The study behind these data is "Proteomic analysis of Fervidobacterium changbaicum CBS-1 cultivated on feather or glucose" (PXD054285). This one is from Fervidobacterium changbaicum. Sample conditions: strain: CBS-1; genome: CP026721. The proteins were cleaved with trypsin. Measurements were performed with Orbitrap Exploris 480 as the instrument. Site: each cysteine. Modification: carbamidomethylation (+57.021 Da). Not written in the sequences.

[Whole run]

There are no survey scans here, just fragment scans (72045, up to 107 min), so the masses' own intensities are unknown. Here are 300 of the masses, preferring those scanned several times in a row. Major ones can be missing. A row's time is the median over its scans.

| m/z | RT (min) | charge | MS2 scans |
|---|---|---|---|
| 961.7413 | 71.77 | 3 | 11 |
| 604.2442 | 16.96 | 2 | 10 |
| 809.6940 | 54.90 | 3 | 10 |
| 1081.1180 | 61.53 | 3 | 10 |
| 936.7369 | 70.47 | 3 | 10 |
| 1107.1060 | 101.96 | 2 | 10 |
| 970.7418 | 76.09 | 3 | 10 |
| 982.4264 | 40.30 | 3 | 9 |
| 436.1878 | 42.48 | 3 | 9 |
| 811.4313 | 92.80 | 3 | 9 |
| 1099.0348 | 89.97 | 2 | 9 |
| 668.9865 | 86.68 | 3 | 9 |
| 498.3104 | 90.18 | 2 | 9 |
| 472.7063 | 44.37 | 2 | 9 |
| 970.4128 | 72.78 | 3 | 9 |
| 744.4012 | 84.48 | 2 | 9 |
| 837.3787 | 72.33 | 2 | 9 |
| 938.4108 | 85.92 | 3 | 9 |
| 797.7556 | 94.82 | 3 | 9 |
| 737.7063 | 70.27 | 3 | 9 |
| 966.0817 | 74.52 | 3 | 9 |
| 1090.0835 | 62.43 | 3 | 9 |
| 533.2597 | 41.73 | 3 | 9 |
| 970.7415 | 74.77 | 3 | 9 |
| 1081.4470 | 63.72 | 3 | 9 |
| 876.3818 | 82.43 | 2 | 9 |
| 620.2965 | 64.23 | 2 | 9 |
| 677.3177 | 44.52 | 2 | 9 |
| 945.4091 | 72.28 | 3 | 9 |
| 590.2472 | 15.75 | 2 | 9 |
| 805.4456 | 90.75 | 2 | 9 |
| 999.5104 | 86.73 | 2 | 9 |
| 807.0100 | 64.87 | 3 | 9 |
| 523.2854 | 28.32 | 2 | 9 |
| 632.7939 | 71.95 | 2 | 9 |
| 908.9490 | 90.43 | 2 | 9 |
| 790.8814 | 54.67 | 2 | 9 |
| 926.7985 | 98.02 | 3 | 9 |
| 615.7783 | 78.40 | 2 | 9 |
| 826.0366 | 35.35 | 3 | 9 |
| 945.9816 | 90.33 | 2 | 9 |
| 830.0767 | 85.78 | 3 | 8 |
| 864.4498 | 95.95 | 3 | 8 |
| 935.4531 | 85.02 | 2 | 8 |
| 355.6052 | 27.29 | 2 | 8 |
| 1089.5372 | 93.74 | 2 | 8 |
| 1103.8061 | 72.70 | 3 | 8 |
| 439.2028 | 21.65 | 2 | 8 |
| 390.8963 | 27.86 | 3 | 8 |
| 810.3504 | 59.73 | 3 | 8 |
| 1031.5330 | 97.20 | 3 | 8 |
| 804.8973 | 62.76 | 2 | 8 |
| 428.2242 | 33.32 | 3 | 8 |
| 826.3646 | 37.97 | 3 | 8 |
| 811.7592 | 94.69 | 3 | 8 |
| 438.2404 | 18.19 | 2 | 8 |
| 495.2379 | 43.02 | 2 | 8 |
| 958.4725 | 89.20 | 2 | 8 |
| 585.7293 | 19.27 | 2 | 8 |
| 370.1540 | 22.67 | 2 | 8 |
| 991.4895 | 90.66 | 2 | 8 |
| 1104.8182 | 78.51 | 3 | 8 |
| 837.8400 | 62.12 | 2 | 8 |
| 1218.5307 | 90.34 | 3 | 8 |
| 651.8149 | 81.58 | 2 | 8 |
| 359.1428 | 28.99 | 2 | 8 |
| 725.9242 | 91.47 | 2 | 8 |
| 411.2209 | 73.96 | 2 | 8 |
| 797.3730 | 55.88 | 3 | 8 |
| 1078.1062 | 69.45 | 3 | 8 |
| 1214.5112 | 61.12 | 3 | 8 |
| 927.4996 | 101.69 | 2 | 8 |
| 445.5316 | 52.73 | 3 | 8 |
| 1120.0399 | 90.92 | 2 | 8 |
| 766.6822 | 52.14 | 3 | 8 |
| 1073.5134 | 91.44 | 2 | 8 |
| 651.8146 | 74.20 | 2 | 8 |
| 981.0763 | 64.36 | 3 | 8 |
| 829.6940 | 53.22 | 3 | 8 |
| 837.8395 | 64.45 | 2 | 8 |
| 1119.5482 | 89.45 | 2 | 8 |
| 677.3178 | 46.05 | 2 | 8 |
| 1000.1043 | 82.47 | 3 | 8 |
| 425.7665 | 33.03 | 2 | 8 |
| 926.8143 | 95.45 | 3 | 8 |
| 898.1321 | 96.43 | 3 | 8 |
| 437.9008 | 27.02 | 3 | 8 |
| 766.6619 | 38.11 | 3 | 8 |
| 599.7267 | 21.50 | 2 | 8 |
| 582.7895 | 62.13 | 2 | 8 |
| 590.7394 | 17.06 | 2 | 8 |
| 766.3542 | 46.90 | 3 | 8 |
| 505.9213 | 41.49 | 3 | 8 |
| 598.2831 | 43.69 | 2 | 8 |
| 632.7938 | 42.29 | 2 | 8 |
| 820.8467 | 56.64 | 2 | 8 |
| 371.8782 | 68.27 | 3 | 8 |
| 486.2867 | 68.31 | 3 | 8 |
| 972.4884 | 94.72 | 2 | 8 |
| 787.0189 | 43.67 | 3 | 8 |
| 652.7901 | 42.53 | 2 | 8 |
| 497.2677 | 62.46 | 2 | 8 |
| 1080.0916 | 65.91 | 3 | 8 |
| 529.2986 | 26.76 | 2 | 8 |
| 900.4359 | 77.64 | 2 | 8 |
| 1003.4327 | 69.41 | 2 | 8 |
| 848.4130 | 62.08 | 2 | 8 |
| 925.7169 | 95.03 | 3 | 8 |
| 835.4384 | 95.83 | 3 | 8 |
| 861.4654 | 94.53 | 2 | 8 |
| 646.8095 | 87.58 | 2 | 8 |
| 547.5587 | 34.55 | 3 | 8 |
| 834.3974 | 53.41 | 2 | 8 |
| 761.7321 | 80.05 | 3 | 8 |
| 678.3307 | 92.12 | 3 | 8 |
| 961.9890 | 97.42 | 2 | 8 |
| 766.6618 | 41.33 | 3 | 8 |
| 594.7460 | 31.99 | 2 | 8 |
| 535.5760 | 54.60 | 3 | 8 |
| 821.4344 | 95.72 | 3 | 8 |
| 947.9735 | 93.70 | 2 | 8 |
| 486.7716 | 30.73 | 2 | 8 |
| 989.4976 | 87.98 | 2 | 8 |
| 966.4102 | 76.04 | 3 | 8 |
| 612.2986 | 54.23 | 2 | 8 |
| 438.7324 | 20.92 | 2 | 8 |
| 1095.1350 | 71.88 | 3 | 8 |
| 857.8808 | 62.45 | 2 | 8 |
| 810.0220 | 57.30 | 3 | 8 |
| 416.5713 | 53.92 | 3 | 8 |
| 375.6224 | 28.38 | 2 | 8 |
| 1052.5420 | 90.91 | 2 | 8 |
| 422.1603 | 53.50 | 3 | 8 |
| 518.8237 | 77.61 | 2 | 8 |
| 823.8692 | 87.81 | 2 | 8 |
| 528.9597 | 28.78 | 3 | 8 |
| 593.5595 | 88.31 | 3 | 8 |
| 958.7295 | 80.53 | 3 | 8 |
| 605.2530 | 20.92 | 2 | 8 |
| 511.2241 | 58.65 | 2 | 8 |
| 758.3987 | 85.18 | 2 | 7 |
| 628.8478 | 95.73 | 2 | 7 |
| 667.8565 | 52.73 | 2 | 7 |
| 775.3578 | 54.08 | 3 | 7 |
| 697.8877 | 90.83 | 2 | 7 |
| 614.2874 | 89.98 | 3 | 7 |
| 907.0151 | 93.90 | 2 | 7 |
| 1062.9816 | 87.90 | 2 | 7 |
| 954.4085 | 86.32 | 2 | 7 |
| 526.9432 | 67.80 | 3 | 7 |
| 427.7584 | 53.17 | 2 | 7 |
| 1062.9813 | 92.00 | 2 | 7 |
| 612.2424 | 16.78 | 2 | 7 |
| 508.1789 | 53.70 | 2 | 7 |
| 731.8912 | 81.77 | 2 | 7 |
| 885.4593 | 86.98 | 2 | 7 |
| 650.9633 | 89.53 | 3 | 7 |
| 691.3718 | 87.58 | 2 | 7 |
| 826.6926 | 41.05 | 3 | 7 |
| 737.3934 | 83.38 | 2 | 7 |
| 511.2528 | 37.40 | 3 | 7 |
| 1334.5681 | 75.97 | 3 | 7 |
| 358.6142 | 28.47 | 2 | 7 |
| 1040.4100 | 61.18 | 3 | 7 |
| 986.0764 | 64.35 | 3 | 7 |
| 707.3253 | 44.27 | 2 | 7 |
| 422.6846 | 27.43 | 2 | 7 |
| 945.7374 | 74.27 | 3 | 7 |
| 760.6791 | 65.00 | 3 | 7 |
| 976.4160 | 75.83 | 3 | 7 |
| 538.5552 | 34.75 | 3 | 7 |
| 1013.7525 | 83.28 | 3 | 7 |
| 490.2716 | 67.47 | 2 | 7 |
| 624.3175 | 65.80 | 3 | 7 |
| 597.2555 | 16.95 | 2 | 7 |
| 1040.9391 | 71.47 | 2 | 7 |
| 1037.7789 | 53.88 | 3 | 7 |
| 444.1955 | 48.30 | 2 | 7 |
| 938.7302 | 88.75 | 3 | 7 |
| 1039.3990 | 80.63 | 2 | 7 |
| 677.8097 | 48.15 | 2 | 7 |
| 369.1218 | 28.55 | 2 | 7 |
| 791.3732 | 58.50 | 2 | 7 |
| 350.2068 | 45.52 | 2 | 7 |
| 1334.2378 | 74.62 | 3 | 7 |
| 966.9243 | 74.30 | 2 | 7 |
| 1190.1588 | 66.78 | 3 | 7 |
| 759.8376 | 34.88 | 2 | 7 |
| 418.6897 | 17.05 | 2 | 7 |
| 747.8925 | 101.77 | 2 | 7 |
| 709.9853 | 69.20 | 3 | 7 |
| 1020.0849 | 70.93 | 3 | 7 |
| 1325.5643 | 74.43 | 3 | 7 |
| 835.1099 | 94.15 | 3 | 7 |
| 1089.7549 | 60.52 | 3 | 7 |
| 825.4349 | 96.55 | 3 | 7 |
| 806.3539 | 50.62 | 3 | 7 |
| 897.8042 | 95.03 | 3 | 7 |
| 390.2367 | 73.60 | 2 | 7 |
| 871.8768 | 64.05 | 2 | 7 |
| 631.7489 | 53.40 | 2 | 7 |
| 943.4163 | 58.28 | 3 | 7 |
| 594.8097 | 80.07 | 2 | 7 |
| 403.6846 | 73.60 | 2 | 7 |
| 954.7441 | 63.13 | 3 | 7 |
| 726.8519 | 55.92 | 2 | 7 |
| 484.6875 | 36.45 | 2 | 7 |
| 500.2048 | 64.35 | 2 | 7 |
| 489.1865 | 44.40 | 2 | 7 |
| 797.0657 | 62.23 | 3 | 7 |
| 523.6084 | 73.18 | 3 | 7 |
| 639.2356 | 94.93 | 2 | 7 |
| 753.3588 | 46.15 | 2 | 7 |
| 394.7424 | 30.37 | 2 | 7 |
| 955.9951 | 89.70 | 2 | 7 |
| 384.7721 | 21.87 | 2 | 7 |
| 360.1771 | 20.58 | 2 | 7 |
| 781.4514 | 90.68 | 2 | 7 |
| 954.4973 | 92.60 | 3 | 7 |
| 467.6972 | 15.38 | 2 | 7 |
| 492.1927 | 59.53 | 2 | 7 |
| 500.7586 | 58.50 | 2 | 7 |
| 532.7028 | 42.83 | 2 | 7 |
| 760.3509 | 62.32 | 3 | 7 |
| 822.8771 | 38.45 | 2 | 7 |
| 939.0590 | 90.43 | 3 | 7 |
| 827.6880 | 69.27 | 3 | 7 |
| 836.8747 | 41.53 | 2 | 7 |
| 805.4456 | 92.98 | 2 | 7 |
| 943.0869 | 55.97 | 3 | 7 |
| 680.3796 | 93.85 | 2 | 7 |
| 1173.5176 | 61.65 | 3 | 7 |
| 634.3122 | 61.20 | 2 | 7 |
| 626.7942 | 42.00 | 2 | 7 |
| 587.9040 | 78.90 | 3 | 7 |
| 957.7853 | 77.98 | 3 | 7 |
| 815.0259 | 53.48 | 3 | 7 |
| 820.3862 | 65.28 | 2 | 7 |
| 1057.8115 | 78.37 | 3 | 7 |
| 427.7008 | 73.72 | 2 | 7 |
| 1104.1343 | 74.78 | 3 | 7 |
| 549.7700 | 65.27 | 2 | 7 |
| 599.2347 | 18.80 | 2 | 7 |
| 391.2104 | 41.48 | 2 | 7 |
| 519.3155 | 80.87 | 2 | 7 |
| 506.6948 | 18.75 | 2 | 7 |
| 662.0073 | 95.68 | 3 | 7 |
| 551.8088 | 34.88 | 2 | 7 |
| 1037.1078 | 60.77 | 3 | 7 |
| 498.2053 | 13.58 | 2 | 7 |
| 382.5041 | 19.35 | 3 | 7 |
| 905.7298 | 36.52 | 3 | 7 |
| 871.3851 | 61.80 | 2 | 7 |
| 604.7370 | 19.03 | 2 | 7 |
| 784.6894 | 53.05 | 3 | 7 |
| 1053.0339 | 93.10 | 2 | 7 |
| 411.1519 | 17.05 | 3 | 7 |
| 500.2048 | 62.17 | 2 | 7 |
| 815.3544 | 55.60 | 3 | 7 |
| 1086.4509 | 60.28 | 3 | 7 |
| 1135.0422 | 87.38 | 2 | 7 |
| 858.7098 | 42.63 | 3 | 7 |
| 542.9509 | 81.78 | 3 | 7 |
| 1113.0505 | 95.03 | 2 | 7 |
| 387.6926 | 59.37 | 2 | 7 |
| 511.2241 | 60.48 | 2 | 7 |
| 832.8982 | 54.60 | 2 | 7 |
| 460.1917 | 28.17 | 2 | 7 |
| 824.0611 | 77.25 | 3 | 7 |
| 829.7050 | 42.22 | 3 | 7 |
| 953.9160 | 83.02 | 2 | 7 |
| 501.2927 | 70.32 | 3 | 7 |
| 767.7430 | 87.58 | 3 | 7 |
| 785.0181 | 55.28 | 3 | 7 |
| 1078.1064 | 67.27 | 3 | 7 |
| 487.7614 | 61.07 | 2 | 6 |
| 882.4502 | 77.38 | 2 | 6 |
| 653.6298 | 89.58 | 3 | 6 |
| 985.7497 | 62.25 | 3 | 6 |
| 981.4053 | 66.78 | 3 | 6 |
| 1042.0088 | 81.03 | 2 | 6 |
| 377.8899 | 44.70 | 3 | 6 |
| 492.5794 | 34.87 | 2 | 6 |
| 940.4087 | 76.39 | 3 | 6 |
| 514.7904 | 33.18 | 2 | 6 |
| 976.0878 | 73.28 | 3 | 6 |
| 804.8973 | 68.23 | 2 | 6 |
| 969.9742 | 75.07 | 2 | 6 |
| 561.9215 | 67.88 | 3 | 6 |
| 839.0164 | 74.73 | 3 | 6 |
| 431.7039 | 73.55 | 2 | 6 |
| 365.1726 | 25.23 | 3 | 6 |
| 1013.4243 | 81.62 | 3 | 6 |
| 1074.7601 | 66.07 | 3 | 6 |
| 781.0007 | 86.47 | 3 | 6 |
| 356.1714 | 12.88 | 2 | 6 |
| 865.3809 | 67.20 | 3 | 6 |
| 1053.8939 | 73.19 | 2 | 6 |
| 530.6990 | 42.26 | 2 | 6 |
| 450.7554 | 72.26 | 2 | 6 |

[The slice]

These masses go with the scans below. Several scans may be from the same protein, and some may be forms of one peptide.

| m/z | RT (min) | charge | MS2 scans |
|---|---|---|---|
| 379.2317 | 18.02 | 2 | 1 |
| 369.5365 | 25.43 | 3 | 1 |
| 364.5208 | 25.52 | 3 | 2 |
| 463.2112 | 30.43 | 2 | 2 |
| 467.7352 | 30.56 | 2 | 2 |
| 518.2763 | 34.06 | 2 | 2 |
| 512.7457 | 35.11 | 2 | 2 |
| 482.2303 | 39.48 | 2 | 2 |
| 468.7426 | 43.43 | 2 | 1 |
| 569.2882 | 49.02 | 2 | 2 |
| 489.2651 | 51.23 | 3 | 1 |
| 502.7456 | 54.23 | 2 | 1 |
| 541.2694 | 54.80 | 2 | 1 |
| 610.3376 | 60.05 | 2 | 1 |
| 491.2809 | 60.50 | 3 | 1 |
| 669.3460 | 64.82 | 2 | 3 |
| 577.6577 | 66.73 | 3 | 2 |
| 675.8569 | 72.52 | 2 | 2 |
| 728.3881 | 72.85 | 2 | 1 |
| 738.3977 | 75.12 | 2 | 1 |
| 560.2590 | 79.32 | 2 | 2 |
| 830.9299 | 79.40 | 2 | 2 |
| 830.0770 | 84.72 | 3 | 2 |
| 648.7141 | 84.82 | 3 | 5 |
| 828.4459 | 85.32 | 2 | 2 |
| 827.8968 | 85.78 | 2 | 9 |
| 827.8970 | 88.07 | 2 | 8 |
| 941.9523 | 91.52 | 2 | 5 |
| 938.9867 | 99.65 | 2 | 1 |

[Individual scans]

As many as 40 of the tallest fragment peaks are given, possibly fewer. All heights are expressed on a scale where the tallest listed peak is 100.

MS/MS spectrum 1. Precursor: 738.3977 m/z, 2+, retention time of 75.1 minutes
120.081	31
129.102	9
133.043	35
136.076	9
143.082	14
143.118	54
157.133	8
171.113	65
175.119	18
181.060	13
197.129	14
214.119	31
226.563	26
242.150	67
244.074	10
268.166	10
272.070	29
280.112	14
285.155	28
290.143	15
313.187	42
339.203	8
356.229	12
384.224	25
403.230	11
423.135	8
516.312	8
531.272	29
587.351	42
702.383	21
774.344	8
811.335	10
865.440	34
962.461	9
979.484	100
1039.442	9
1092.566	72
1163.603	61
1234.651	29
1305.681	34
Assigned peaks:
mz,ion
290.143,y2
403.230,y3
516.312,y4
587.351,y5
702.383,y6
865.440,y7
979.484,y8
1092.566,y9
1163.603,y10
1234.651,y11
1305.681,y12
171.113,b2
242.150,b3
313.187,b4
384.224,b5
962.461,y8-NH3
143.118,a2
356.229,a5
143.082,internal-AA
214.119,internal-AAA
136.076,Y immonium
Sequence: AVAAAINYDALIRD
Match confidence: very high
Other candidates: none found
Protein: ABC transporter substrate-binding protein (CBS1_09695, A0ABX5QTY2)

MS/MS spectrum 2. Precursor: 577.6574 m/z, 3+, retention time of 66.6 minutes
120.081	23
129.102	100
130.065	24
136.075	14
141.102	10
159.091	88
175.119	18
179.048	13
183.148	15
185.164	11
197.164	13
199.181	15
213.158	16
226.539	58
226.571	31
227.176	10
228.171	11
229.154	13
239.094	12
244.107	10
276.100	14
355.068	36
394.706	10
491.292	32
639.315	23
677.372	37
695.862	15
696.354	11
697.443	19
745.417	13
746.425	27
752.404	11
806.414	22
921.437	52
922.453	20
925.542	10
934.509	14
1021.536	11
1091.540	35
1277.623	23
Assigned peaks:
mz,ion
491.292,y4
677.372,y5
806.414,y6
921.437,y7
1091.540,y9
1277.623,y10
639.315,y10 2+
695.862,y11 2+
752.404,y12 2+
228.171,b2
697.443,b6
925.542,b8
129.102,y1-H2O
394.706,y6-H2O 2+
185.164,internal-VI-CO
199.181,internal-II-CO
213.158,internal-VI
227.176,internal-II
244.107,internal-WG
159.091,W immonium
Sequence: KVIIWGIDEWSTRK
Match confidence: very high
Other candidates: none found
Protein: ABC transporter substrate-binding protein (CBS1_09695, A0ABX5QTY2)

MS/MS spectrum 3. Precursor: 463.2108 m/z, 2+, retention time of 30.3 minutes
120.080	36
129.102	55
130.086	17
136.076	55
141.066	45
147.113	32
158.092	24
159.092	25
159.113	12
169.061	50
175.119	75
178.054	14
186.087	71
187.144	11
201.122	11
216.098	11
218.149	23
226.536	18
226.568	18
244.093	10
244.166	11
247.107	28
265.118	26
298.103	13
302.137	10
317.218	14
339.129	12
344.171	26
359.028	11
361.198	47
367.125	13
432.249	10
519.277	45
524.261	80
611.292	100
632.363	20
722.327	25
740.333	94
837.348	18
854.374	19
Assigned peaks:
mz,ion
175.119,y1
361.198,y2
524.261,y3
611.292,y4
740.333,y5
854.374,y6
186.087,b2
344.171,y2-NH3
722.327,y5-H2O
837.348,y6-NH3
169.061,b2-NH3
298.103,b3-NH3
158.092,a2
216.098,internal-NE-CO
244.093,internal-NE
136.076,Y immonium
159.092,W immonium
Sequence: ANESYWR
Match confidence: very high
Other candidates: none found
Protein: ABC transporter substrate-binding protein (CBS1_09695, A0ABX5QTY2)

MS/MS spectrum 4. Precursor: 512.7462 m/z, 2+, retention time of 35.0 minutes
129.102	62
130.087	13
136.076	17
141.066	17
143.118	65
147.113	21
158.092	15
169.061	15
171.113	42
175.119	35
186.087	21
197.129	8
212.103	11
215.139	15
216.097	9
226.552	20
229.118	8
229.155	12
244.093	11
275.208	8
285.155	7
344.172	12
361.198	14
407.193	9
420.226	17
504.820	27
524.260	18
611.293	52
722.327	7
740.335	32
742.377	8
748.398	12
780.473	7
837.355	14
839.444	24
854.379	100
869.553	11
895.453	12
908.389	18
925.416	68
Compared with scan 3, this peptide measures about 99.07 Da heavier. The peaks in common include scan 3's y1, y2, y3, y4, y5 and y6. Moved by the same mass: scan 3's b2 to 285.155 (b3 here).
Assigned peaks:
mz,ion
175.119,y1
361.198,y2
524.260,y3
611.293,y4
740.335,y5
854.379,y6
925.416,y7
171.113,b2
285.155,b3
158.092,y1-NH3
344.172,y2-NH3
722.327,y5-H2O
837.355,y6-NH3
908.389,y7-NH3
143.118,a2
186.087,internal-AN
216.097,internal-NE-CO
244.093,internal-NE
136.076,Y immonium
Sequence: VANESYWR
Match confidence: very high
Other candidates: none found
Protein: ABC transporter substrate-binding protein (CBS1_09695, A0ABX5QTY2)

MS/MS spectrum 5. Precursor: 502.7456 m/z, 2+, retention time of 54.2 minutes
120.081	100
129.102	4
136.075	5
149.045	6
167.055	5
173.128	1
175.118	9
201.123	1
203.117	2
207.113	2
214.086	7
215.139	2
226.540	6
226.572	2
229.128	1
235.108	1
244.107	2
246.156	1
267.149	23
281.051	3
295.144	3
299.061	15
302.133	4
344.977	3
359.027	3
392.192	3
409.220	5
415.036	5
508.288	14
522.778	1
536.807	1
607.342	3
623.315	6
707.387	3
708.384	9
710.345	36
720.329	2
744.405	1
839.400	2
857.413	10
Assigned peaks:
mz,ion
175.118,y1
246.156,y2
409.220,y3
508.288,y4
623.315,y5
710.345,y6
857.413,y7
295.144,b2
229.128,y2-NH3
392.192,y3-NH3
839.400,y7-H2O
267.149,a2
207.113,internal-FS-CO
235.108,internal-FS
302.133,internal-SDV
120.081,F immonium
136.075,Y immonium
Sequence: FFSDVYAR
Match confidence: very high
Other candidates: none found
Protein: ABC transporter substrate-binding protein (CBS1_09695, A0ABX5QTY2)

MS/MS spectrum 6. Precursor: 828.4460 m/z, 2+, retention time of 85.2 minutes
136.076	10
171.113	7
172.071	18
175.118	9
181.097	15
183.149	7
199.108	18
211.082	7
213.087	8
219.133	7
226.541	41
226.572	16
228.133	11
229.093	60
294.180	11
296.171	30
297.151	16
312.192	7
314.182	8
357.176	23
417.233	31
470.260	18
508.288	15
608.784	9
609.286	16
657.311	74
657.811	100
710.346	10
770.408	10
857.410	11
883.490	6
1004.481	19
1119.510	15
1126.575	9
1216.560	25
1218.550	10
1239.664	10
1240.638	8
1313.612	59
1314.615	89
Assigned peaks:
mz,ion
219.133,y2
417.233,y4
172.071,b2
657.311,b6
770.408,b7
883.490,b8
1126.575,b10
1239.664,b11
Sequence: GNKDIEIIENIPTLS
Match confidence: very high
Other candidates: none found
Protein: ABC transporter substrate-binding protein (CBS1_09695, A0ABX5QTY2)

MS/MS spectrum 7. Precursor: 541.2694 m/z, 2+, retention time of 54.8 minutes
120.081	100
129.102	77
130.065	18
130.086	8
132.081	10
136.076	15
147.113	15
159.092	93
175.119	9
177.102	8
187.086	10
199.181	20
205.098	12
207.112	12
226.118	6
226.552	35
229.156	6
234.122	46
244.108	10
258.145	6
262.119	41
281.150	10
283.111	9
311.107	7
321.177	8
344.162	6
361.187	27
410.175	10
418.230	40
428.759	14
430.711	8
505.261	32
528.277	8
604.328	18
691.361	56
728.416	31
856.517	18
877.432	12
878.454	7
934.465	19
Assigned peaks:
mz,ion
147.113,y1
321.177,y3
418.230,y4
505.261,y5
604.328,y6
691.361,y7
877.432,y8
934.465,y9
205.098,b2
129.102,y1-H2O
130.086,y1-NH3
430.711,y8-NH3 2+
187.086,b2-H2O
177.102,a2
244.108,internal-GW
120.081,F immonium
159.092,W immonium
Sequence: FGWSVSPSSK
Match confidence: very high
Other candidates: none found
Protein: ABC transporter substrate-binding protein (CBS1_09695, A0ABX5QTY2)

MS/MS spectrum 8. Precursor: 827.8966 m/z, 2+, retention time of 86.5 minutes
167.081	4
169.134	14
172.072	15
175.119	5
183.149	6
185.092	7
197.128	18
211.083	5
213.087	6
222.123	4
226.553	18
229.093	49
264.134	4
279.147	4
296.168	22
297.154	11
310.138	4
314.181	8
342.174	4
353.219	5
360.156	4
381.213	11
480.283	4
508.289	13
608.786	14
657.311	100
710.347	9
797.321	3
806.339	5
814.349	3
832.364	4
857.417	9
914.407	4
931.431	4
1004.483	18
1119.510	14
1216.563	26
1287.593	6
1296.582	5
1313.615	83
Compared with scan 5, this peptide measures about 650.30 Da heavier. Recurring here: scan 5's y1, y4, y6 and y7.
Assigned peaks:
mz,ion
175.119,y1
508.289,y4
710.347,y6
857.417,y7
1004.483,y8
1119.510,y9
1216.563,y10
608.786,y10 2+
1313.615,y11
657.311,y11 2+
172.072,b2
229.093,b3
342.174,b4
1296.582,y11-NH3
211.083,b3-H2O
314.181,a4
185.092,internal-PD-CO
213.087,internal-PD
310.138,internal-PPD
360.156,internal-PDF
Sequence: GNGIPPDFFSDVYAR
Match confidence: very high
Other candidates: none found
Protein: ABC transporter substrate-binding protein (CBS1_09695, A0ABX5QTY2)

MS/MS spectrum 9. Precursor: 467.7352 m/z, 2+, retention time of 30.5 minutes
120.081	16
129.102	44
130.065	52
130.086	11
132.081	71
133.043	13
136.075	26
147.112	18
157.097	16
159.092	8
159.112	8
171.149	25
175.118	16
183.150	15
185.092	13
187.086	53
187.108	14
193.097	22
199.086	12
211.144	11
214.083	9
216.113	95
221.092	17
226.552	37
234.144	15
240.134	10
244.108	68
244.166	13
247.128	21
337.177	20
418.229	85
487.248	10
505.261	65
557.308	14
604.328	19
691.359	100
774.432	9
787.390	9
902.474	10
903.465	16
Compared with scan 7, the neutral mass is about 147.07 Da lighter. Recurring here: scan 7's y1, y4, y5, y6 and y7.
Assigned peaks:
mz,ion
147.112,y1
234.144,y2
418.229,y4
505.261,y5
604.328,y6
691.359,y7
244.108,b2
129.102,y1-H2O
130.086,y1-NH3
487.248,y5-H2O
337.177,y7-H2O 2+
216.113,a2
157.097,internal-SP-CO
159.112,internal-SV-CO
185.092,internal-SP
187.108,internal-SV
159.092,W immonium
Sequence: GWSVSPSSK
Match confidence: very high
Other candidates: none found
Protein: ABC transporter substrate-binding protein (CBS1_09695, A0ABX5QTY2)

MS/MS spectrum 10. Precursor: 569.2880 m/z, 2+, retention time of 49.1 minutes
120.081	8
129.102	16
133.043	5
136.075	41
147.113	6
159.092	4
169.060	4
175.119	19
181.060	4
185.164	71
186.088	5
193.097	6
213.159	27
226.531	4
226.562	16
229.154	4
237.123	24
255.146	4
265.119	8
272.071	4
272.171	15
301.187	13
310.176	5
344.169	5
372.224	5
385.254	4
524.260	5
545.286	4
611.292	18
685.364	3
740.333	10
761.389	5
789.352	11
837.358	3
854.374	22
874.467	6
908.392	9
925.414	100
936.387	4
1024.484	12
Against scan 4, this peptide measures about 113.08 Da heavier. Recurring here: scan 4's y1, y3, y4, y5, y6 and y7.
Assigned peaks:
mz,ion
175.119,y1
524.260,y3
611.292,y4
740.333,y5
854.374,y6
925.414,y7
1024.484,y8
213.159,b2
344.169,y2-NH3
837.358,y6-NH3
908.392,y7-NH3
185.164,a2
186.088,internal-AN
136.075,Y immonium
159.092,W immonium
Sequence: LVANESYWR
Match confidence: very high
Other candidates: none found
Protein: ABC transporter substrate-binding protein (CBS1_09695, A0ABX5QTY2)

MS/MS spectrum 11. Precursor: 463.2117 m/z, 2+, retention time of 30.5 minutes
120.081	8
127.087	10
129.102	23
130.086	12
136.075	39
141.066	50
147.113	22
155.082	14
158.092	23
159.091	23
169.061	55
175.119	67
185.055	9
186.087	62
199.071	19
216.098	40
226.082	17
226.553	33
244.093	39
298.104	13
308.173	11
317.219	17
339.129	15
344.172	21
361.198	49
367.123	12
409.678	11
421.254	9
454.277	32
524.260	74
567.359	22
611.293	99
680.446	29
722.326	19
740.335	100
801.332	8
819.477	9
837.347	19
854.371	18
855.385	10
The same precursor as scan 3 and at about the same time. Recurring here: that scan's b2, y1, y2, y3, y4, y5 and y6.
Assigned peaks:
mz,ion
175.119,y1
361.198,y2
524.260,y3
611.293,y4
740.335,y5
854.371,y6
186.087,b2
344.172,y2-NH3
722.326,y5-H2O
837.347,y6-NH3
169.061,b2-NH3
298.104,b3-NH3
158.092,a2
216.098,internal-NE-CO
226.082,internal-NE-H2O
244.093,internal-NE
136.075,Y immonium
159.091,W immonium
Sequence: ANESYWR
Match confidence: very high
Other candidates: none found
Protein: ABC transporter substrate-binding protein (CBS1_09695, A0ABX5QTY2)

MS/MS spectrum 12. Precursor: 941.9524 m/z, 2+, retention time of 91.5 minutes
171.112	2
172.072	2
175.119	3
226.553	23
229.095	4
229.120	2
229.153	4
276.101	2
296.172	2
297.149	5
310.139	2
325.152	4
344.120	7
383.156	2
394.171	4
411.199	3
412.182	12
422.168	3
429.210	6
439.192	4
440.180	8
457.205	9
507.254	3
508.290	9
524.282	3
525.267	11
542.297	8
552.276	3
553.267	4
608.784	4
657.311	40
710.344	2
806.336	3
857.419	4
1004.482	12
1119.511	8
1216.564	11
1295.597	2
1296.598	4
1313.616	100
Relative to scan 8, the neutral mass is about 228.11 Da heavier. The peaks in common include scan 8's y6, y7, y8, y9, y10, y10 2+, y11 and y11 2+. Shifted by that mass: that scan's b3 to 457.205 (b5 here).
Assigned peaks:
mz,ion
175.119,y1
508.290,y4
710.344,y6
857.419,y7
1004.482,y8
1119.511,y9
1216.564,y10
608.784,y10 2+
1313.616,y11
657.311,y11 2+
229.120,b2
457.205,b5
1295.597,y11-H2O
1296.598,y11-NH3
383.156,b4-NH3
439.192,b5-H2O
440.180,b5-NH3
552.276,b6-H2O
553.267,b6-NH3
429.210,a5
171.112,internal-GI
172.072,internal-GN
229.095,internal-GNG
310.139,internal-PPD
344.120,internal-DGNG
Sequence: LDGNGIPPDFFSDVYAR
Match confidence: very high
Other candidates: none found
Protein: ABC transporter substrate-binding protein (CBS1_09695, A0ABX5QTY2)

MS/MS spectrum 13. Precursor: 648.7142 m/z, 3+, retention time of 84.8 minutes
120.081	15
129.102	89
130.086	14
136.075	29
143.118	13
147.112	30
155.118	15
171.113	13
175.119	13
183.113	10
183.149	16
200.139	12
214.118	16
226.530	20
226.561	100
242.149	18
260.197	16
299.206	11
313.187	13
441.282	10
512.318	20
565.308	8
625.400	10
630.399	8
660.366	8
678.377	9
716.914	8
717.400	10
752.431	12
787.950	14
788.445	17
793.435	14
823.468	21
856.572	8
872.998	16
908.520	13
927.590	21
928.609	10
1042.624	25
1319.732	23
Assigned peaks:
mz,ion
147.112,y1
260.197,y2
630.399,y5
856.572,y7
927.590,y8
1042.624,y9
1319.732,y11
660.366,y11 2+
716.914,y12 2+
752.431,y13 2+
787.950,y14 2+
823.468,y15 2+
872.998,y16 2+
908.520,y17 2+
200.139,b2
299.206,b3
441.282,b5
512.318,b6
625.400,b7
793.435,b15 2+
129.102,y1-H2O
130.086,y1-NH3
183.113,b2-NH3
143.118,internal-AV-CO
171.113,internal-AV
214.118,internal-AAA
242.149,internal-AVA
313.187,internal-AVAA
136.075,Y immonium
788.445,y14 2+ isotope
Sequence: KAVAAAINYDALIRDVLK
Match confidence: very high
Other candidates: none found
Protein: ABC transporter substrate-binding protein (CBS1_09695, A0ABX5QTY2)

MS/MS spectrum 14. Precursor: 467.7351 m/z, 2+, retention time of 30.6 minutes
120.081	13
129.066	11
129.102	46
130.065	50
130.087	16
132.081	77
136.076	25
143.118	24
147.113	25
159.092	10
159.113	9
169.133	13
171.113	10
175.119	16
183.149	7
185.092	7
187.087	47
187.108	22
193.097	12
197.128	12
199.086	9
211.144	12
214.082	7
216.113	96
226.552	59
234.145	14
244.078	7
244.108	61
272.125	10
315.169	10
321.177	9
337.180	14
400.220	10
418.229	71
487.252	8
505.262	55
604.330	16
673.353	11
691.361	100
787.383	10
The same precursor as scan 9 and at about the same time. The peaks in common include that scan's b2, y1, y2, y4, y5, y6 and y7.
Assigned peaks:
mz,ion
147.113,y1
234.145,y2
321.177,y3
418.229,y4
505.262,y5
604.330,y6
691.361,y7
244.108,b2
129.102,y1-H2O
130.087,y1-NH3
400.220,y4-H2O
487.252,y5-H2O
673.353,y7-H2O
337.180,y7-H2O 2+
216.113,a2
159.113,internal-SV-CO
185.092,internal-SP
187.108,internal-SV
272.125,internal-SPS
159.092,W immonium
Sequence: GWSVSPSSK
Match confidence: very high
Other candidates: none found
Protein: ABC transporter substrate-binding protein (CBS1_09695, A0ABX5QTY2)

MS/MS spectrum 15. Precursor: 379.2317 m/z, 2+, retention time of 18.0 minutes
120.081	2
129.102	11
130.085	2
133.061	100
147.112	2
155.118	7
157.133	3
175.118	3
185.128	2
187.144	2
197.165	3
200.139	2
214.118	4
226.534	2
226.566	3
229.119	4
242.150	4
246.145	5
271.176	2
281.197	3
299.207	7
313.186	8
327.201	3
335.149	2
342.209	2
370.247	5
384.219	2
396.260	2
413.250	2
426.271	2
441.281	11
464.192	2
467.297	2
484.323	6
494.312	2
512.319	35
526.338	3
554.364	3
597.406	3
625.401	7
Compared with scan 13, the neutral mass is about 1186.67 Da lighter. The peaks in common include scan 13's b2, b3, b5, b6 and b7. Moved by the same mass: that scan's y11 to 133.061 (y1 here).
Assigned peaks:
mz,ion
133.061,y1
246.145,y2
200.139,b2
299.207,b3
370.247,b4
441.281,b5
512.319,b6
625.401,b7
229.119,y2-NH3
281.197,b3-H2O
494.312,b6-H2O
484.323,a6
597.406,a7
157.133,internal-AI-CO
185.128,internal-AI
214.118,internal-AAA
242.150,internal-AVA
313.186,internal-AVAA
327.201,internal-AAAI
Sequence: KAVAAAIN
Match confidence: very high
Other candidates: none found
Protein: ABC transporter substrate-binding protein (CBS1_09695, A0ABX5QTY2)

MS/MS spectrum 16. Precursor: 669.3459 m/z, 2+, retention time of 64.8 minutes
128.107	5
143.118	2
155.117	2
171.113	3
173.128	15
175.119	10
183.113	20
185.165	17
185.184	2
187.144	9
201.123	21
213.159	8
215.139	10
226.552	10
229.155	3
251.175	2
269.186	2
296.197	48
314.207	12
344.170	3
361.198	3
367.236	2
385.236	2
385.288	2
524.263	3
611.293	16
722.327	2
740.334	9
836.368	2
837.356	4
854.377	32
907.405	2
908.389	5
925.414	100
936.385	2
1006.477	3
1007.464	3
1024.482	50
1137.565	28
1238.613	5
Relative to scan 10, this peptide measures about 200.12 Da heavier. Shared peaks include scan 10's y1, y3, y4, y5, y6, y7 and y8.
Assigned peaks:
mz,ion
175.119,y1
361.198,y2
524.263,y3
611.293,y4
740.334,y5
854.377,y6
925.414,y7
1024.482,y8
1137.565,y9
1238.613,y10
201.123,b2
314.207,b3
344.170,y2-NH3
722.327,y5-H2O
836.368,y6-H2O
837.356,y6-NH3
907.405,y7-H2O
908.389,y7-NH3
1006.477,y8-H2O
1007.464,y8-NH3
183.113,b2-H2O
296.197,b3-H2O
173.128,a2
143.118,internal-VA-CO
171.113,internal-VA
185.165,internal-LV-CO
187.144,internal-TL-CO
213.159,internal-LV
215.139,internal-TL
Sequence: VTLVANESYWR
Match confidence: very high
Other candidates: none found
Protein: ABC transporter substrate-binding protein (CBS1_09695, A0ABX5QTY2)

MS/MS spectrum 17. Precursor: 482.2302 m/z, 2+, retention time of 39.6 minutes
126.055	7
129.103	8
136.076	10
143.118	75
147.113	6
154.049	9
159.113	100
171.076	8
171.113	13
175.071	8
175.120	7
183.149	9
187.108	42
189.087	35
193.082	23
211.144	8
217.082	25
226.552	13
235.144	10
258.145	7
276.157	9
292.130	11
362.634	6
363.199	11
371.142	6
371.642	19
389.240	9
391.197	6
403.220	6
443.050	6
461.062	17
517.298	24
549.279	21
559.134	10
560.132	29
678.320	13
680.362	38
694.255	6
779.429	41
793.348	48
Assigned peaks:
mz,ion
175.120,y1
363.199,y3
549.279,y4
678.320,y5
793.348,y6
171.113,b2
143.118,a2
258.145,a3
Sequence: GIDEWSTR
Match confidence: very high
Other candidates: none found
Protein: ABC transporter substrate-binding protein (CBS1_09695, A0ABX5QTY2)

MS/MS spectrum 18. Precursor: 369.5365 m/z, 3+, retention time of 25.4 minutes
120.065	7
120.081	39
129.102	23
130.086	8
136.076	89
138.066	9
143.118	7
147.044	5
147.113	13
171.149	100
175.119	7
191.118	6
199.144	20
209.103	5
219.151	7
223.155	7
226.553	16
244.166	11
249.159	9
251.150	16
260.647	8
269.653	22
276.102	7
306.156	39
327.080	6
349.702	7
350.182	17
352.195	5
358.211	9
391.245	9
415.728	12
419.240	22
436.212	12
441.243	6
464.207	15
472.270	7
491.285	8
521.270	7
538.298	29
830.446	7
Assigned peaks:
mz,ion
147.113,y1
358.211,y6 2+
830.446,y7
415.728,y7 2+
472.270,y8 2+
129.102,y1-H2O
130.086,y1-NH3
349.702,y6-NH3 2+
249.159,a2
136.076,Y immonium
Sequence: YLDQLRGNK
Match confidence: low
Other candidates: YLDQIRGNK [low]
The sequence fits with Ile and with Leu.
Protein: ABC transporter substrate-binding protein (CBS1_09695, A0ABX5QTY2)

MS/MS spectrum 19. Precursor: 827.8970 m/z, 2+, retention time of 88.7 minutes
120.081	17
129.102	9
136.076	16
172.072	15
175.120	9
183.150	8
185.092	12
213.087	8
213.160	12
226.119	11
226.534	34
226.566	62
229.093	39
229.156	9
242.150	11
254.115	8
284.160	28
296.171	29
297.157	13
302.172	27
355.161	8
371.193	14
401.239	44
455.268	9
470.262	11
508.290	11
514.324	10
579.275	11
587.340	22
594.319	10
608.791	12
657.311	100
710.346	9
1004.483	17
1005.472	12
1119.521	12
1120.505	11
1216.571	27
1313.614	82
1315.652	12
The same precursor as scan 8, but 2 min later. Shared peaks include scan 8's y4, y6, y8, y9, y10, y10 2+, y11 and y11 2+.
Assigned peaks:
mz,ion
175.120,y1
508.290,y4
710.346,y6
1004.483,y8
1119.521,y9
1216.571,y10
608.791,y10 2+
1313.614,y11
657.311,y11 2+
172.072,b2
229.093,b3
185.092,internal-PD-CO
213.087,internal-PD
120.081,F immonium
136.076,Y immonium
Sequence: GNGIPPDFFSDVYAR
Match confidence: very high
Other candidates: none found
Protein: ABC transporter substrate-binding protein (CBS1_09695, A0ABX5QTY2)

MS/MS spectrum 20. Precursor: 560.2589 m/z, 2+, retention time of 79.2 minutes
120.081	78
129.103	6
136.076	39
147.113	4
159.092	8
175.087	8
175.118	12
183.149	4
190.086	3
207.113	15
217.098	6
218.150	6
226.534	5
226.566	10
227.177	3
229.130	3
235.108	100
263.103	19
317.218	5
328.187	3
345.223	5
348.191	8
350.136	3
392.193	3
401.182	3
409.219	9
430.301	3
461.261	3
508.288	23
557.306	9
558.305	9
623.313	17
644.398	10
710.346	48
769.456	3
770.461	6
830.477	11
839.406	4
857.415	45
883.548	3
Relative to scan 5, the neutral mass is about 115.03 Da heavier. Shared peaks include that scan's y1, y3, y4, y5, y6 and y7.
Assigned peaks:
mz,ion
175.118,y1
409.219,y3
508.288,y4
623.313,y5
710.346,y6
857.415,y7
263.103,b2
229.130,y2-NH3
392.193,y3-NH3
839.406,y7-H2O
235.108,a2
350.136,internal-FSD
120.081,F immonium
136.076,Y immonium
Sequence: DFFSDVYAR
Match confidence: very high
Other candidates: none found
Protein: ABC transporter substrate-binding protein (CBS1_09695, A0ABX5QTY2)

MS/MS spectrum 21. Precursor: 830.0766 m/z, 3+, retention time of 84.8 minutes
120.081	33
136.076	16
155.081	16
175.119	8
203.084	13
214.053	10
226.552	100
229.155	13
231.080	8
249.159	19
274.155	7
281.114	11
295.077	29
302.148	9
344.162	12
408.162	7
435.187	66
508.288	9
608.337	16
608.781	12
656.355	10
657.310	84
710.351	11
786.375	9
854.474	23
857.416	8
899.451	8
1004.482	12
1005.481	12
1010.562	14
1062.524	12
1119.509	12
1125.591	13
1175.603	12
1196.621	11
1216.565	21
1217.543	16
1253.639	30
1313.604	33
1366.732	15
Against scan 12, the neutral mass is about 605.32 Da heavier. The peaks in common include that scan's y6, y7, y8, y9, y10, y10 2+, y11 and y11 2+. Shifted by that mass: scan 12's b5 to 1062.524 (b11 here).
Assigned peaks:
mz,ion
175.119,y1
508.288,y4
710.351,y6
857.416,y7
1004.482,y8
1119.509,y9
1216.565,y10
608.781,y10 2+
1313.604,y11
657.310,y11 2+
1005.481,b10
1062.524,b11
1175.603,b12
249.159,a2
120.081,F immonium
136.076,Y immonium
Sequence: YIGSGKLDGNGIPPDFFSDVYAR
Match confidence: high
Other candidates: none found
Protein: ABC transporter substrate-binding protein (CBS1_09695, A0ABX5QTY2)

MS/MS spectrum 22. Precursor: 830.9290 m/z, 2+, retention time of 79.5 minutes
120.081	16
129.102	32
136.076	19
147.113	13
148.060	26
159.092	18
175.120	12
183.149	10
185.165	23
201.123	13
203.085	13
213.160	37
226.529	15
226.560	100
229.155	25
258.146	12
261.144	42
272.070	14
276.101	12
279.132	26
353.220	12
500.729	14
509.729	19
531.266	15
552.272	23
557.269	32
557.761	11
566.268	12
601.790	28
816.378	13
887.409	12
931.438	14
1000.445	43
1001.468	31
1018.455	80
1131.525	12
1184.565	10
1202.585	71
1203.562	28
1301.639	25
Assigned peaks:
mz,ion
148.060,y1
261.144,y2
203.085,b2
1018.455,b10
509.729,b10 2+
1131.525,b11
566.268,b11 2+
601.790,b12 2+
1301.639,b13
1000.445,b10-H2O
500.729,b10-H2O 2+
557.269,b11-H2O 2+
557.761,b11-NH3 2+
1184.565,b12-H2O
185.165,internal-VL-CO
201.123,internal-SI
213.160,internal-VL
258.146,internal-EK
Sequence: AMLEKGDADSIAVVLE
Match confidence: very high
Other candidates: none found
Protein: ABC transporter substrate-binding protein (CBS1_09695, A0ABX5QTY2)

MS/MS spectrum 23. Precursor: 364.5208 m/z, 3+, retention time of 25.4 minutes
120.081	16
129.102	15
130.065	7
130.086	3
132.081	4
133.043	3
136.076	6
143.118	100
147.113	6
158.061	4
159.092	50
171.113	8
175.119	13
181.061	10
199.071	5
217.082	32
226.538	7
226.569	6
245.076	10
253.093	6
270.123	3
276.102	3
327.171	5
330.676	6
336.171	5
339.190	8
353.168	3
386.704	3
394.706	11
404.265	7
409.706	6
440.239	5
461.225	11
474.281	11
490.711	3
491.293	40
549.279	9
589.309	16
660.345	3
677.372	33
Relative to scan 17, this peptide measures about 128.09 Da heavier. Shared peaks include that scan's b2. Shifted by that mass: scan 17's y3 to 491.293 (y4 here), y4 to 677.372 (y5 here).
Assigned peaks:
mz,ion
147.113,y1
404.265,y3
491.293,y4
677.372,y5
339.190,y5 2+
461.225,y7 2+
171.113,b2
129.102,y1-H2O
130.086,y1-NH3
660.345,y5-NH3
330.676,y5-NH3 2+
394.706,y6-H2O 2+
143.118,a2
217.082,internal-DE-CO
245.076,internal-DE
159.092,W immonium
Sequence: GIDEWSTRK
Match confidence: very high
Other candidates: none found
Protein: ABC transporter substrate-binding protein (CBS1_09695, A0ABX5QTY2)

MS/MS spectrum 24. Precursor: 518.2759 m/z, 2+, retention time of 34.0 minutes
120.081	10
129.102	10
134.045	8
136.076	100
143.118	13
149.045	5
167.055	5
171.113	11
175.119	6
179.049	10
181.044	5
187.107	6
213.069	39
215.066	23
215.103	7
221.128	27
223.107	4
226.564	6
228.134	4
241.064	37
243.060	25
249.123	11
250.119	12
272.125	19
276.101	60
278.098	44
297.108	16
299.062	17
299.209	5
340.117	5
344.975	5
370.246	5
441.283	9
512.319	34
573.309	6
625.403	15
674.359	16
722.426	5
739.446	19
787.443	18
Compared with scan 15, this peptide measures about 278.09 Da heavier. Recurring here: that scan's b3, b4, b5, b6 and b7.
Assigned peaks:
mz,ion
134.045,y1
297.108,y2
299.209,b3
370.246,b4
441.283,b5
512.319,b6
625.403,b7
739.446,b8
722.426,b8-NH3
136.076,Y immonium
Sequence: KAVAAAINYD
Match confidence: very high
Other candidates: none found
Protein: ABC transporter substrate-binding protein (CBS1_09695, A0ABX5QTY2)

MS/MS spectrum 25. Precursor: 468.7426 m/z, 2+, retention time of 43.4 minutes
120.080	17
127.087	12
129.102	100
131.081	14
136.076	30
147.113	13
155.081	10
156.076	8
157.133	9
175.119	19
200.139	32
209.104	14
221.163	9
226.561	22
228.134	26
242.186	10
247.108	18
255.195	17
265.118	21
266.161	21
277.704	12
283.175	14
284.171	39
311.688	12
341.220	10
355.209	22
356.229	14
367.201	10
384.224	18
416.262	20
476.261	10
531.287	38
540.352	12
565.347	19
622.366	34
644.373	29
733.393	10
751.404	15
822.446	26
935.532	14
Assigned peaks:
mz,ion
175.119,y1
416.262,y3
531.287,y4
644.373,y5
265.118,a2
136.076,Y immonium
Sequence: EYLDQLR
Match confidence: low
Other candidates: EYLDQIR [low]
The sequence fits with Ile and with Leu.
Protein: ABC transporter substrate-binding protein (CBS1_09695, A0ABX5QTY2)

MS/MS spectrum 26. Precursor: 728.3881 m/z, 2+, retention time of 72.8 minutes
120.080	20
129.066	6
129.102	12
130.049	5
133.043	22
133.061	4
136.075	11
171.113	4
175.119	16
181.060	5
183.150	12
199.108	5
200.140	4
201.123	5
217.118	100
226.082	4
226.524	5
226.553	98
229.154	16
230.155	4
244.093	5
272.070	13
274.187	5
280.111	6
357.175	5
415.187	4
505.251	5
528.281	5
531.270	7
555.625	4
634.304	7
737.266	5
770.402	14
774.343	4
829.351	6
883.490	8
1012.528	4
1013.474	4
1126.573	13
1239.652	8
Compared with scan 6, the neutral mass is about 200.12 Da lighter. Recurring here: that scan's b7, b8, b10 and b11. Shifted by that mass: scan 6's y4 to 217.118 (y2 here).
Assigned peaks:
mz,ion
217.118,y2
415.187,b4
528.281,b5
770.402,b7
883.490,b8
1012.528,b9
1126.573,b10
1239.652,b11
199.108,y2-H2O
357.175,internal-IEN
Sequence: GNKDIEIIENIPT
Match confidence: very high
Other candidates: none found
Protein: ABC transporter substrate-binding protein (CBS1_09695, A0ABX5QTY2)

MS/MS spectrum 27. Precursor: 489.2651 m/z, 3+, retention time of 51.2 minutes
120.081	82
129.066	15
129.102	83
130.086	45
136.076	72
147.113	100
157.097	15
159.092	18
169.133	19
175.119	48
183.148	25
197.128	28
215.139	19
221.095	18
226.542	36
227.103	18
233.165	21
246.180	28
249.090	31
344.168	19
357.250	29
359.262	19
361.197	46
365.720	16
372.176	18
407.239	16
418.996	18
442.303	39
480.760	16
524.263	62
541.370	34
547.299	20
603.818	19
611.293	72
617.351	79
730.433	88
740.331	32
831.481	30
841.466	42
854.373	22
Relative to scan 16, this peptide measures about 128.10 Da heavier. The peaks in common include scan 16's y1, y2, y3, y4, y5 and y6. Moved by the same mass: scan 16's b3 to 442.303 (b4 here).
Assigned peaks:
mz,ion
175.119,y1
361.197,y2
524.263,y3
611.293,y4
740.331,y5
854.373,y6
442.303,b4
541.370,b5
344.168,y2-NH3
136.076,Y immonium
159.092,W immonium
Sequence: KVTLVANESYWR
Match confidence: very high
Other candidates: none found
Protein: ABC transporter substrate-binding protein (CBS1_09695, A0ABX5QTY2)

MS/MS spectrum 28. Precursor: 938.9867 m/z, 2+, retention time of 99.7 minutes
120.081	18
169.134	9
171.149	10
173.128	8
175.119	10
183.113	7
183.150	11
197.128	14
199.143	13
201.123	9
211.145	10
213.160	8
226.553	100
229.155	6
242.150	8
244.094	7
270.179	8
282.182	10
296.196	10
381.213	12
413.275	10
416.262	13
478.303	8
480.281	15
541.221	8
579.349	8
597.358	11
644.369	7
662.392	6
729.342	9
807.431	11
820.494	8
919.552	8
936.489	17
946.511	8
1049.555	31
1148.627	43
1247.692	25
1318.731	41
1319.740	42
Assigned peaks:
mz,ion
175.119,y1
416.262,y3
644.369,y5
807.431,y6
936.489,y7
1049.555,y8
1148.627,y9
1247.692,y10
1318.731,y11
244.094,b3
729.342,b8
541.221,b6-H2O
270.179,internal-AVV
1319.740,y11 isotope
Sequence: GDADSIAVVLEYLDQLR
Match confidence: very high
Other candidates: none found
Protein: ABC transporter substrate-binding protein (CBS1_09695, A0ABX5QTY2)

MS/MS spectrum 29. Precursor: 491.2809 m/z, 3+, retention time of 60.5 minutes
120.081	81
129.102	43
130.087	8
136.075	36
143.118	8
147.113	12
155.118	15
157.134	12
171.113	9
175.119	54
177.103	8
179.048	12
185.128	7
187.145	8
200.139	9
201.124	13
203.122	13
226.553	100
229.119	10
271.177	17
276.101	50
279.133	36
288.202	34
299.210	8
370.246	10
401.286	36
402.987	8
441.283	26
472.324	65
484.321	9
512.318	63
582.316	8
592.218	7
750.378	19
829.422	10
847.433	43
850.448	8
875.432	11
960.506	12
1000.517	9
Compared with scan 24, the neutral mass is about 436.28 Da heavier. Recurring here: scan 24's b3, b4, b5 and b6.
Assigned peaks:
mz,ion
175.119,y1
288.202,y2
401.286,y3
472.324,y4
847.433,y7
960.506,y8
200.139,b2
299.210,b3
370.246,b4
441.283,b5
512.318,b6
1000.517,b10
271.177,y2-NH3
829.422,y7-H2O
484.321,a6
143.118,internal-AV-CO
157.134,internal-AI-CO
171.113,internal-AV
185.128,internal-AI
136.075,Y immonium
Sequence: KAVAAAIN[Ammonia-loss]YDALIR
Match confidence: moderate
Other candidates: none found
Protein: ABC transporter substrate-binding protein (CBS1_09695, A0ABX5QTY2), if the peptide is right

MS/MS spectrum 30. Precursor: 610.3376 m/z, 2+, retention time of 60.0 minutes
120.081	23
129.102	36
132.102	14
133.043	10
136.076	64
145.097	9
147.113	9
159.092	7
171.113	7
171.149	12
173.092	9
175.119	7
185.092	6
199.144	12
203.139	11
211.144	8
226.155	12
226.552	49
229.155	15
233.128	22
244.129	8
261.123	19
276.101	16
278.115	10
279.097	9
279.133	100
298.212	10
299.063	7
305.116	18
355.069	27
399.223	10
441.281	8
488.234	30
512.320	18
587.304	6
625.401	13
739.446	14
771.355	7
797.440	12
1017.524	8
Against scan 24, this peptide measures about 184.12 Da heavier. Shared peaks include scan 24's b5, b6, b7 and b8.
Assigned peaks:
mz,ion
132.102,y1
203.139,y2
441.281,b5
512.320,b6
625.401,b7
739.446,b8
1017.524,b10
136.076,Y immonium
Sequence: KAVAAAINYDAL
Match confidence: very high
Other candidates: none found
Protein: ABC transporter substrate-binding protein (CBS1_09695, A0ABX5QTY2)

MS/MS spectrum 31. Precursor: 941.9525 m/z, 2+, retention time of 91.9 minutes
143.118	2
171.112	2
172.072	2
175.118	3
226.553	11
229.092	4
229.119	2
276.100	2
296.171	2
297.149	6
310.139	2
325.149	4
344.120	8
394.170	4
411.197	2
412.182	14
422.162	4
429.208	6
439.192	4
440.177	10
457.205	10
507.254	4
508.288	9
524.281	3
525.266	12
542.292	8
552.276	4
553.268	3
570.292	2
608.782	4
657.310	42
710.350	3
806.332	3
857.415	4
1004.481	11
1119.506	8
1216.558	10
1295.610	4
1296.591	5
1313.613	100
The same precursor as scan 12 and at about the same time. Recurring here: that scan's y6, y7, y8, y9, y10, y10 2+, y11 and y11 2+.
Assigned peaks:
mz,ion
175.118,y1
508.288,y4
710.350,y6
857.415,y7
1004.481,y8
1119.506,y9
1216.558,y10
608.782,y10 2+
1313.613,y11
657.310,y11 2+
229.119,b2
457.205,b5
570.292,b6
1295.610,y11-H2O
1296.591,y11-NH3
439.192,b5-H2O
440.177,b5-NH3
552.276,b6-H2O
553.268,b6-NH3
429.208,a5
542.292,a6
143.118,internal-GI-CO
171.112,internal-GI
172.072,internal-GN
229.092,internal-GNG
310.139,internal-PPD
344.120,internal-DGNG
Sequence: LDGNGIPPDFFSDVYAR
Match confidence: very high
Other candidates: none found
Protein: ABC transporter substrate-binding protein (CBS1_09695, A0ABX5QTY2)

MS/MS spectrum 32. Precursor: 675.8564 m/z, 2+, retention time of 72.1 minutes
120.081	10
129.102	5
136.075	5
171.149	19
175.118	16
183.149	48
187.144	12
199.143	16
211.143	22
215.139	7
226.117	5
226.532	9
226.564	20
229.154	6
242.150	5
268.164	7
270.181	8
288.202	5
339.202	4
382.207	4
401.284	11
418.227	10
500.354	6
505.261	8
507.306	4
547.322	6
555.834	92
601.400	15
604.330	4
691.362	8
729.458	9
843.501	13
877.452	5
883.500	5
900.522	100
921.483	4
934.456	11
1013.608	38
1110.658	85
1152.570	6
Compared with scan 7, the neutral mass is about 269.17 Da heavier. The peaks in common include scan 7's y4, y5, y6, y7, y8 and y9.
Assigned peaks:
mz,ion
418.227,y4
505.261,y5
604.330,y6
691.362,y7
877.452,y8
934.456,y9
1152.570,y11
199.143,b2
270.181,b3
129.102,y1-H2O
171.149,a2
120.081,F immonium
Sequence: VVAFGWSVSPSSK
Match confidence: very high
Other candidates: none found
Protein: ABC transporter substrate-binding protein (CBS1_09695, A0ABX5QTY2)

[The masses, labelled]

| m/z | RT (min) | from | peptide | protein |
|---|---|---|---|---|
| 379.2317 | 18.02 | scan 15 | KAVAAAIN | ABC transporter substrate-binding protein (A0ABX5QTY2) |
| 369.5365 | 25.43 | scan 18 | YLDQLRGNK (I or L uncertain) | ABC transporter substrate-binding protein (A0ABX5QTY2) |
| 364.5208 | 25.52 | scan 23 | GIDEWSTRK | ABC transporter substrate-binding protein (A0ABX5QTY2) |
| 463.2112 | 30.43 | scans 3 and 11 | ANESYWR | ABC transporter substrate-binding protein (A0ABX5QTY2) |
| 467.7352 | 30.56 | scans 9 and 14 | GWSVSPSSK | ABC transporter substrate-binding protein (A0ABX5QTY2) |
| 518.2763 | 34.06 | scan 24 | KAVAAAINYD | ABC transporter substrate-binding protein (A0ABX5QTY2) |
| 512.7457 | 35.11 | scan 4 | VANESYWR | ABC transporter substrate-binding protein (A0ABX5QTY2) |
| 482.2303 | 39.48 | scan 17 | GIDEWSTR | ABC transporter substrate-binding protein (A0ABX5QTY2) |
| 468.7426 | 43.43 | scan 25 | EYLDQLR (I or L uncertain) | ABC transporter substrate-binding protein (A0ABX5QTY2) |
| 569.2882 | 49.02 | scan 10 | LVANESYWR | ABC transporter substrate-binding protein (A0ABX5QTY2) |
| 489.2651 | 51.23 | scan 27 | KVTLVANESYWR | ABC transporter substrate-binding protein (A0ABX5QTY2) |
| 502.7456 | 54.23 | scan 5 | FFSDVYAR | ABC transporter substrate-binding protein (A0ABX5QTY2) |
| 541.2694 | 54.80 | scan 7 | FGWSVSPSSK | ABC transporter substrate-binding protein (A0ABX5QTY2) |
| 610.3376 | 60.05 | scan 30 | KAVAAAINYDAL | ABC transporter substrate-binding protein (A0ABX5QTY2) |
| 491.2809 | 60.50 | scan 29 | KAVAAAIN[Ammonia-loss]YDALIR (uncertain) | ABC transporter substrate-binding protein (A0ABX5QTY2), if the peptide is right |
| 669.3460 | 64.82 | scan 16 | VTLVANESYWR | ABC transporter substrate-binding protein (A0ABX5QTY2) |
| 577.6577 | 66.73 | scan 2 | KVIIWGIDEWSTRK | ABC transporter substrate-binding protein (A0ABX5QTY2) |
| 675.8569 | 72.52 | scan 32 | VVAFGWSVSPSSK | ABC transporter substrate-binding protein (A0ABX5QTY2) |
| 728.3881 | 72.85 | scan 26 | GNKDIEIIENIPT | ABC transporter substrate-binding protein (A0ABX5QTY2) |
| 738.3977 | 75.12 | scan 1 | AVAAAINYDALIRD | ABC transporter substrate-binding protein (A0ABX5QTY2) |
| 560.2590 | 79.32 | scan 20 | DFFSDVYAR | ABC transporter substrate-binding protein (A0ABX5QTY2) |
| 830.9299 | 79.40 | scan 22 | AMLEKGDADSIAVVLE | ABC transporter substrate-binding protein (A0ABX5QTY2) |
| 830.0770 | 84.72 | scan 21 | YIGSGKLDGNGIPPDFFSDVYAR | ABC transporter substrate-binding protein (A0ABX5QTY2) |
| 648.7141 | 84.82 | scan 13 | KAVAAAINYDALIRDVLK | ABC transporter substrate-binding protein (A0ABX5QTY2) |
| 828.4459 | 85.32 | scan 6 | GNKDIEIIENIPTLS | ABC transporter substrate-binding protein (A0ABX5QTY2) |
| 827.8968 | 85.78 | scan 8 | GNGIPPDFFSDVYAR | ABC transporter substrate-binding protein (A0ABX5QTY2) |
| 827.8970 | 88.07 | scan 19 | GNGIPPDFFSDVYAR | ABC transporter substrate-binding protein (A0ABX5QTY2) |
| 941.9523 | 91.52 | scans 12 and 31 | LDGNGIPPDFFSDVYAR | ABC transporter substrate-binding protein (A0ABX5QTY2) |
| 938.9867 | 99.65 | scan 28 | GDADSIAVVLEYLDQLR | ABC transporter substrate-binding protein (A0ABX5QTY2) |

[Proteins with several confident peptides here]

- Scans 1, 2, 3, 4, 5, 6, 7, 8, 9, 10, 11, 12, 13, 14, 15, 16, 17, 18, 19, 20, 21, 22, 23, 24, 25, 26, 27, 28, 30, 31 and 32: 27 peptides of ABC transporter substrate-binding protein (CBS1_09695, A0ABX5QTY2). These scans cover residues 269-280, 287-337 and 340-393 of its 616 residues. Scan 29 may belong here too.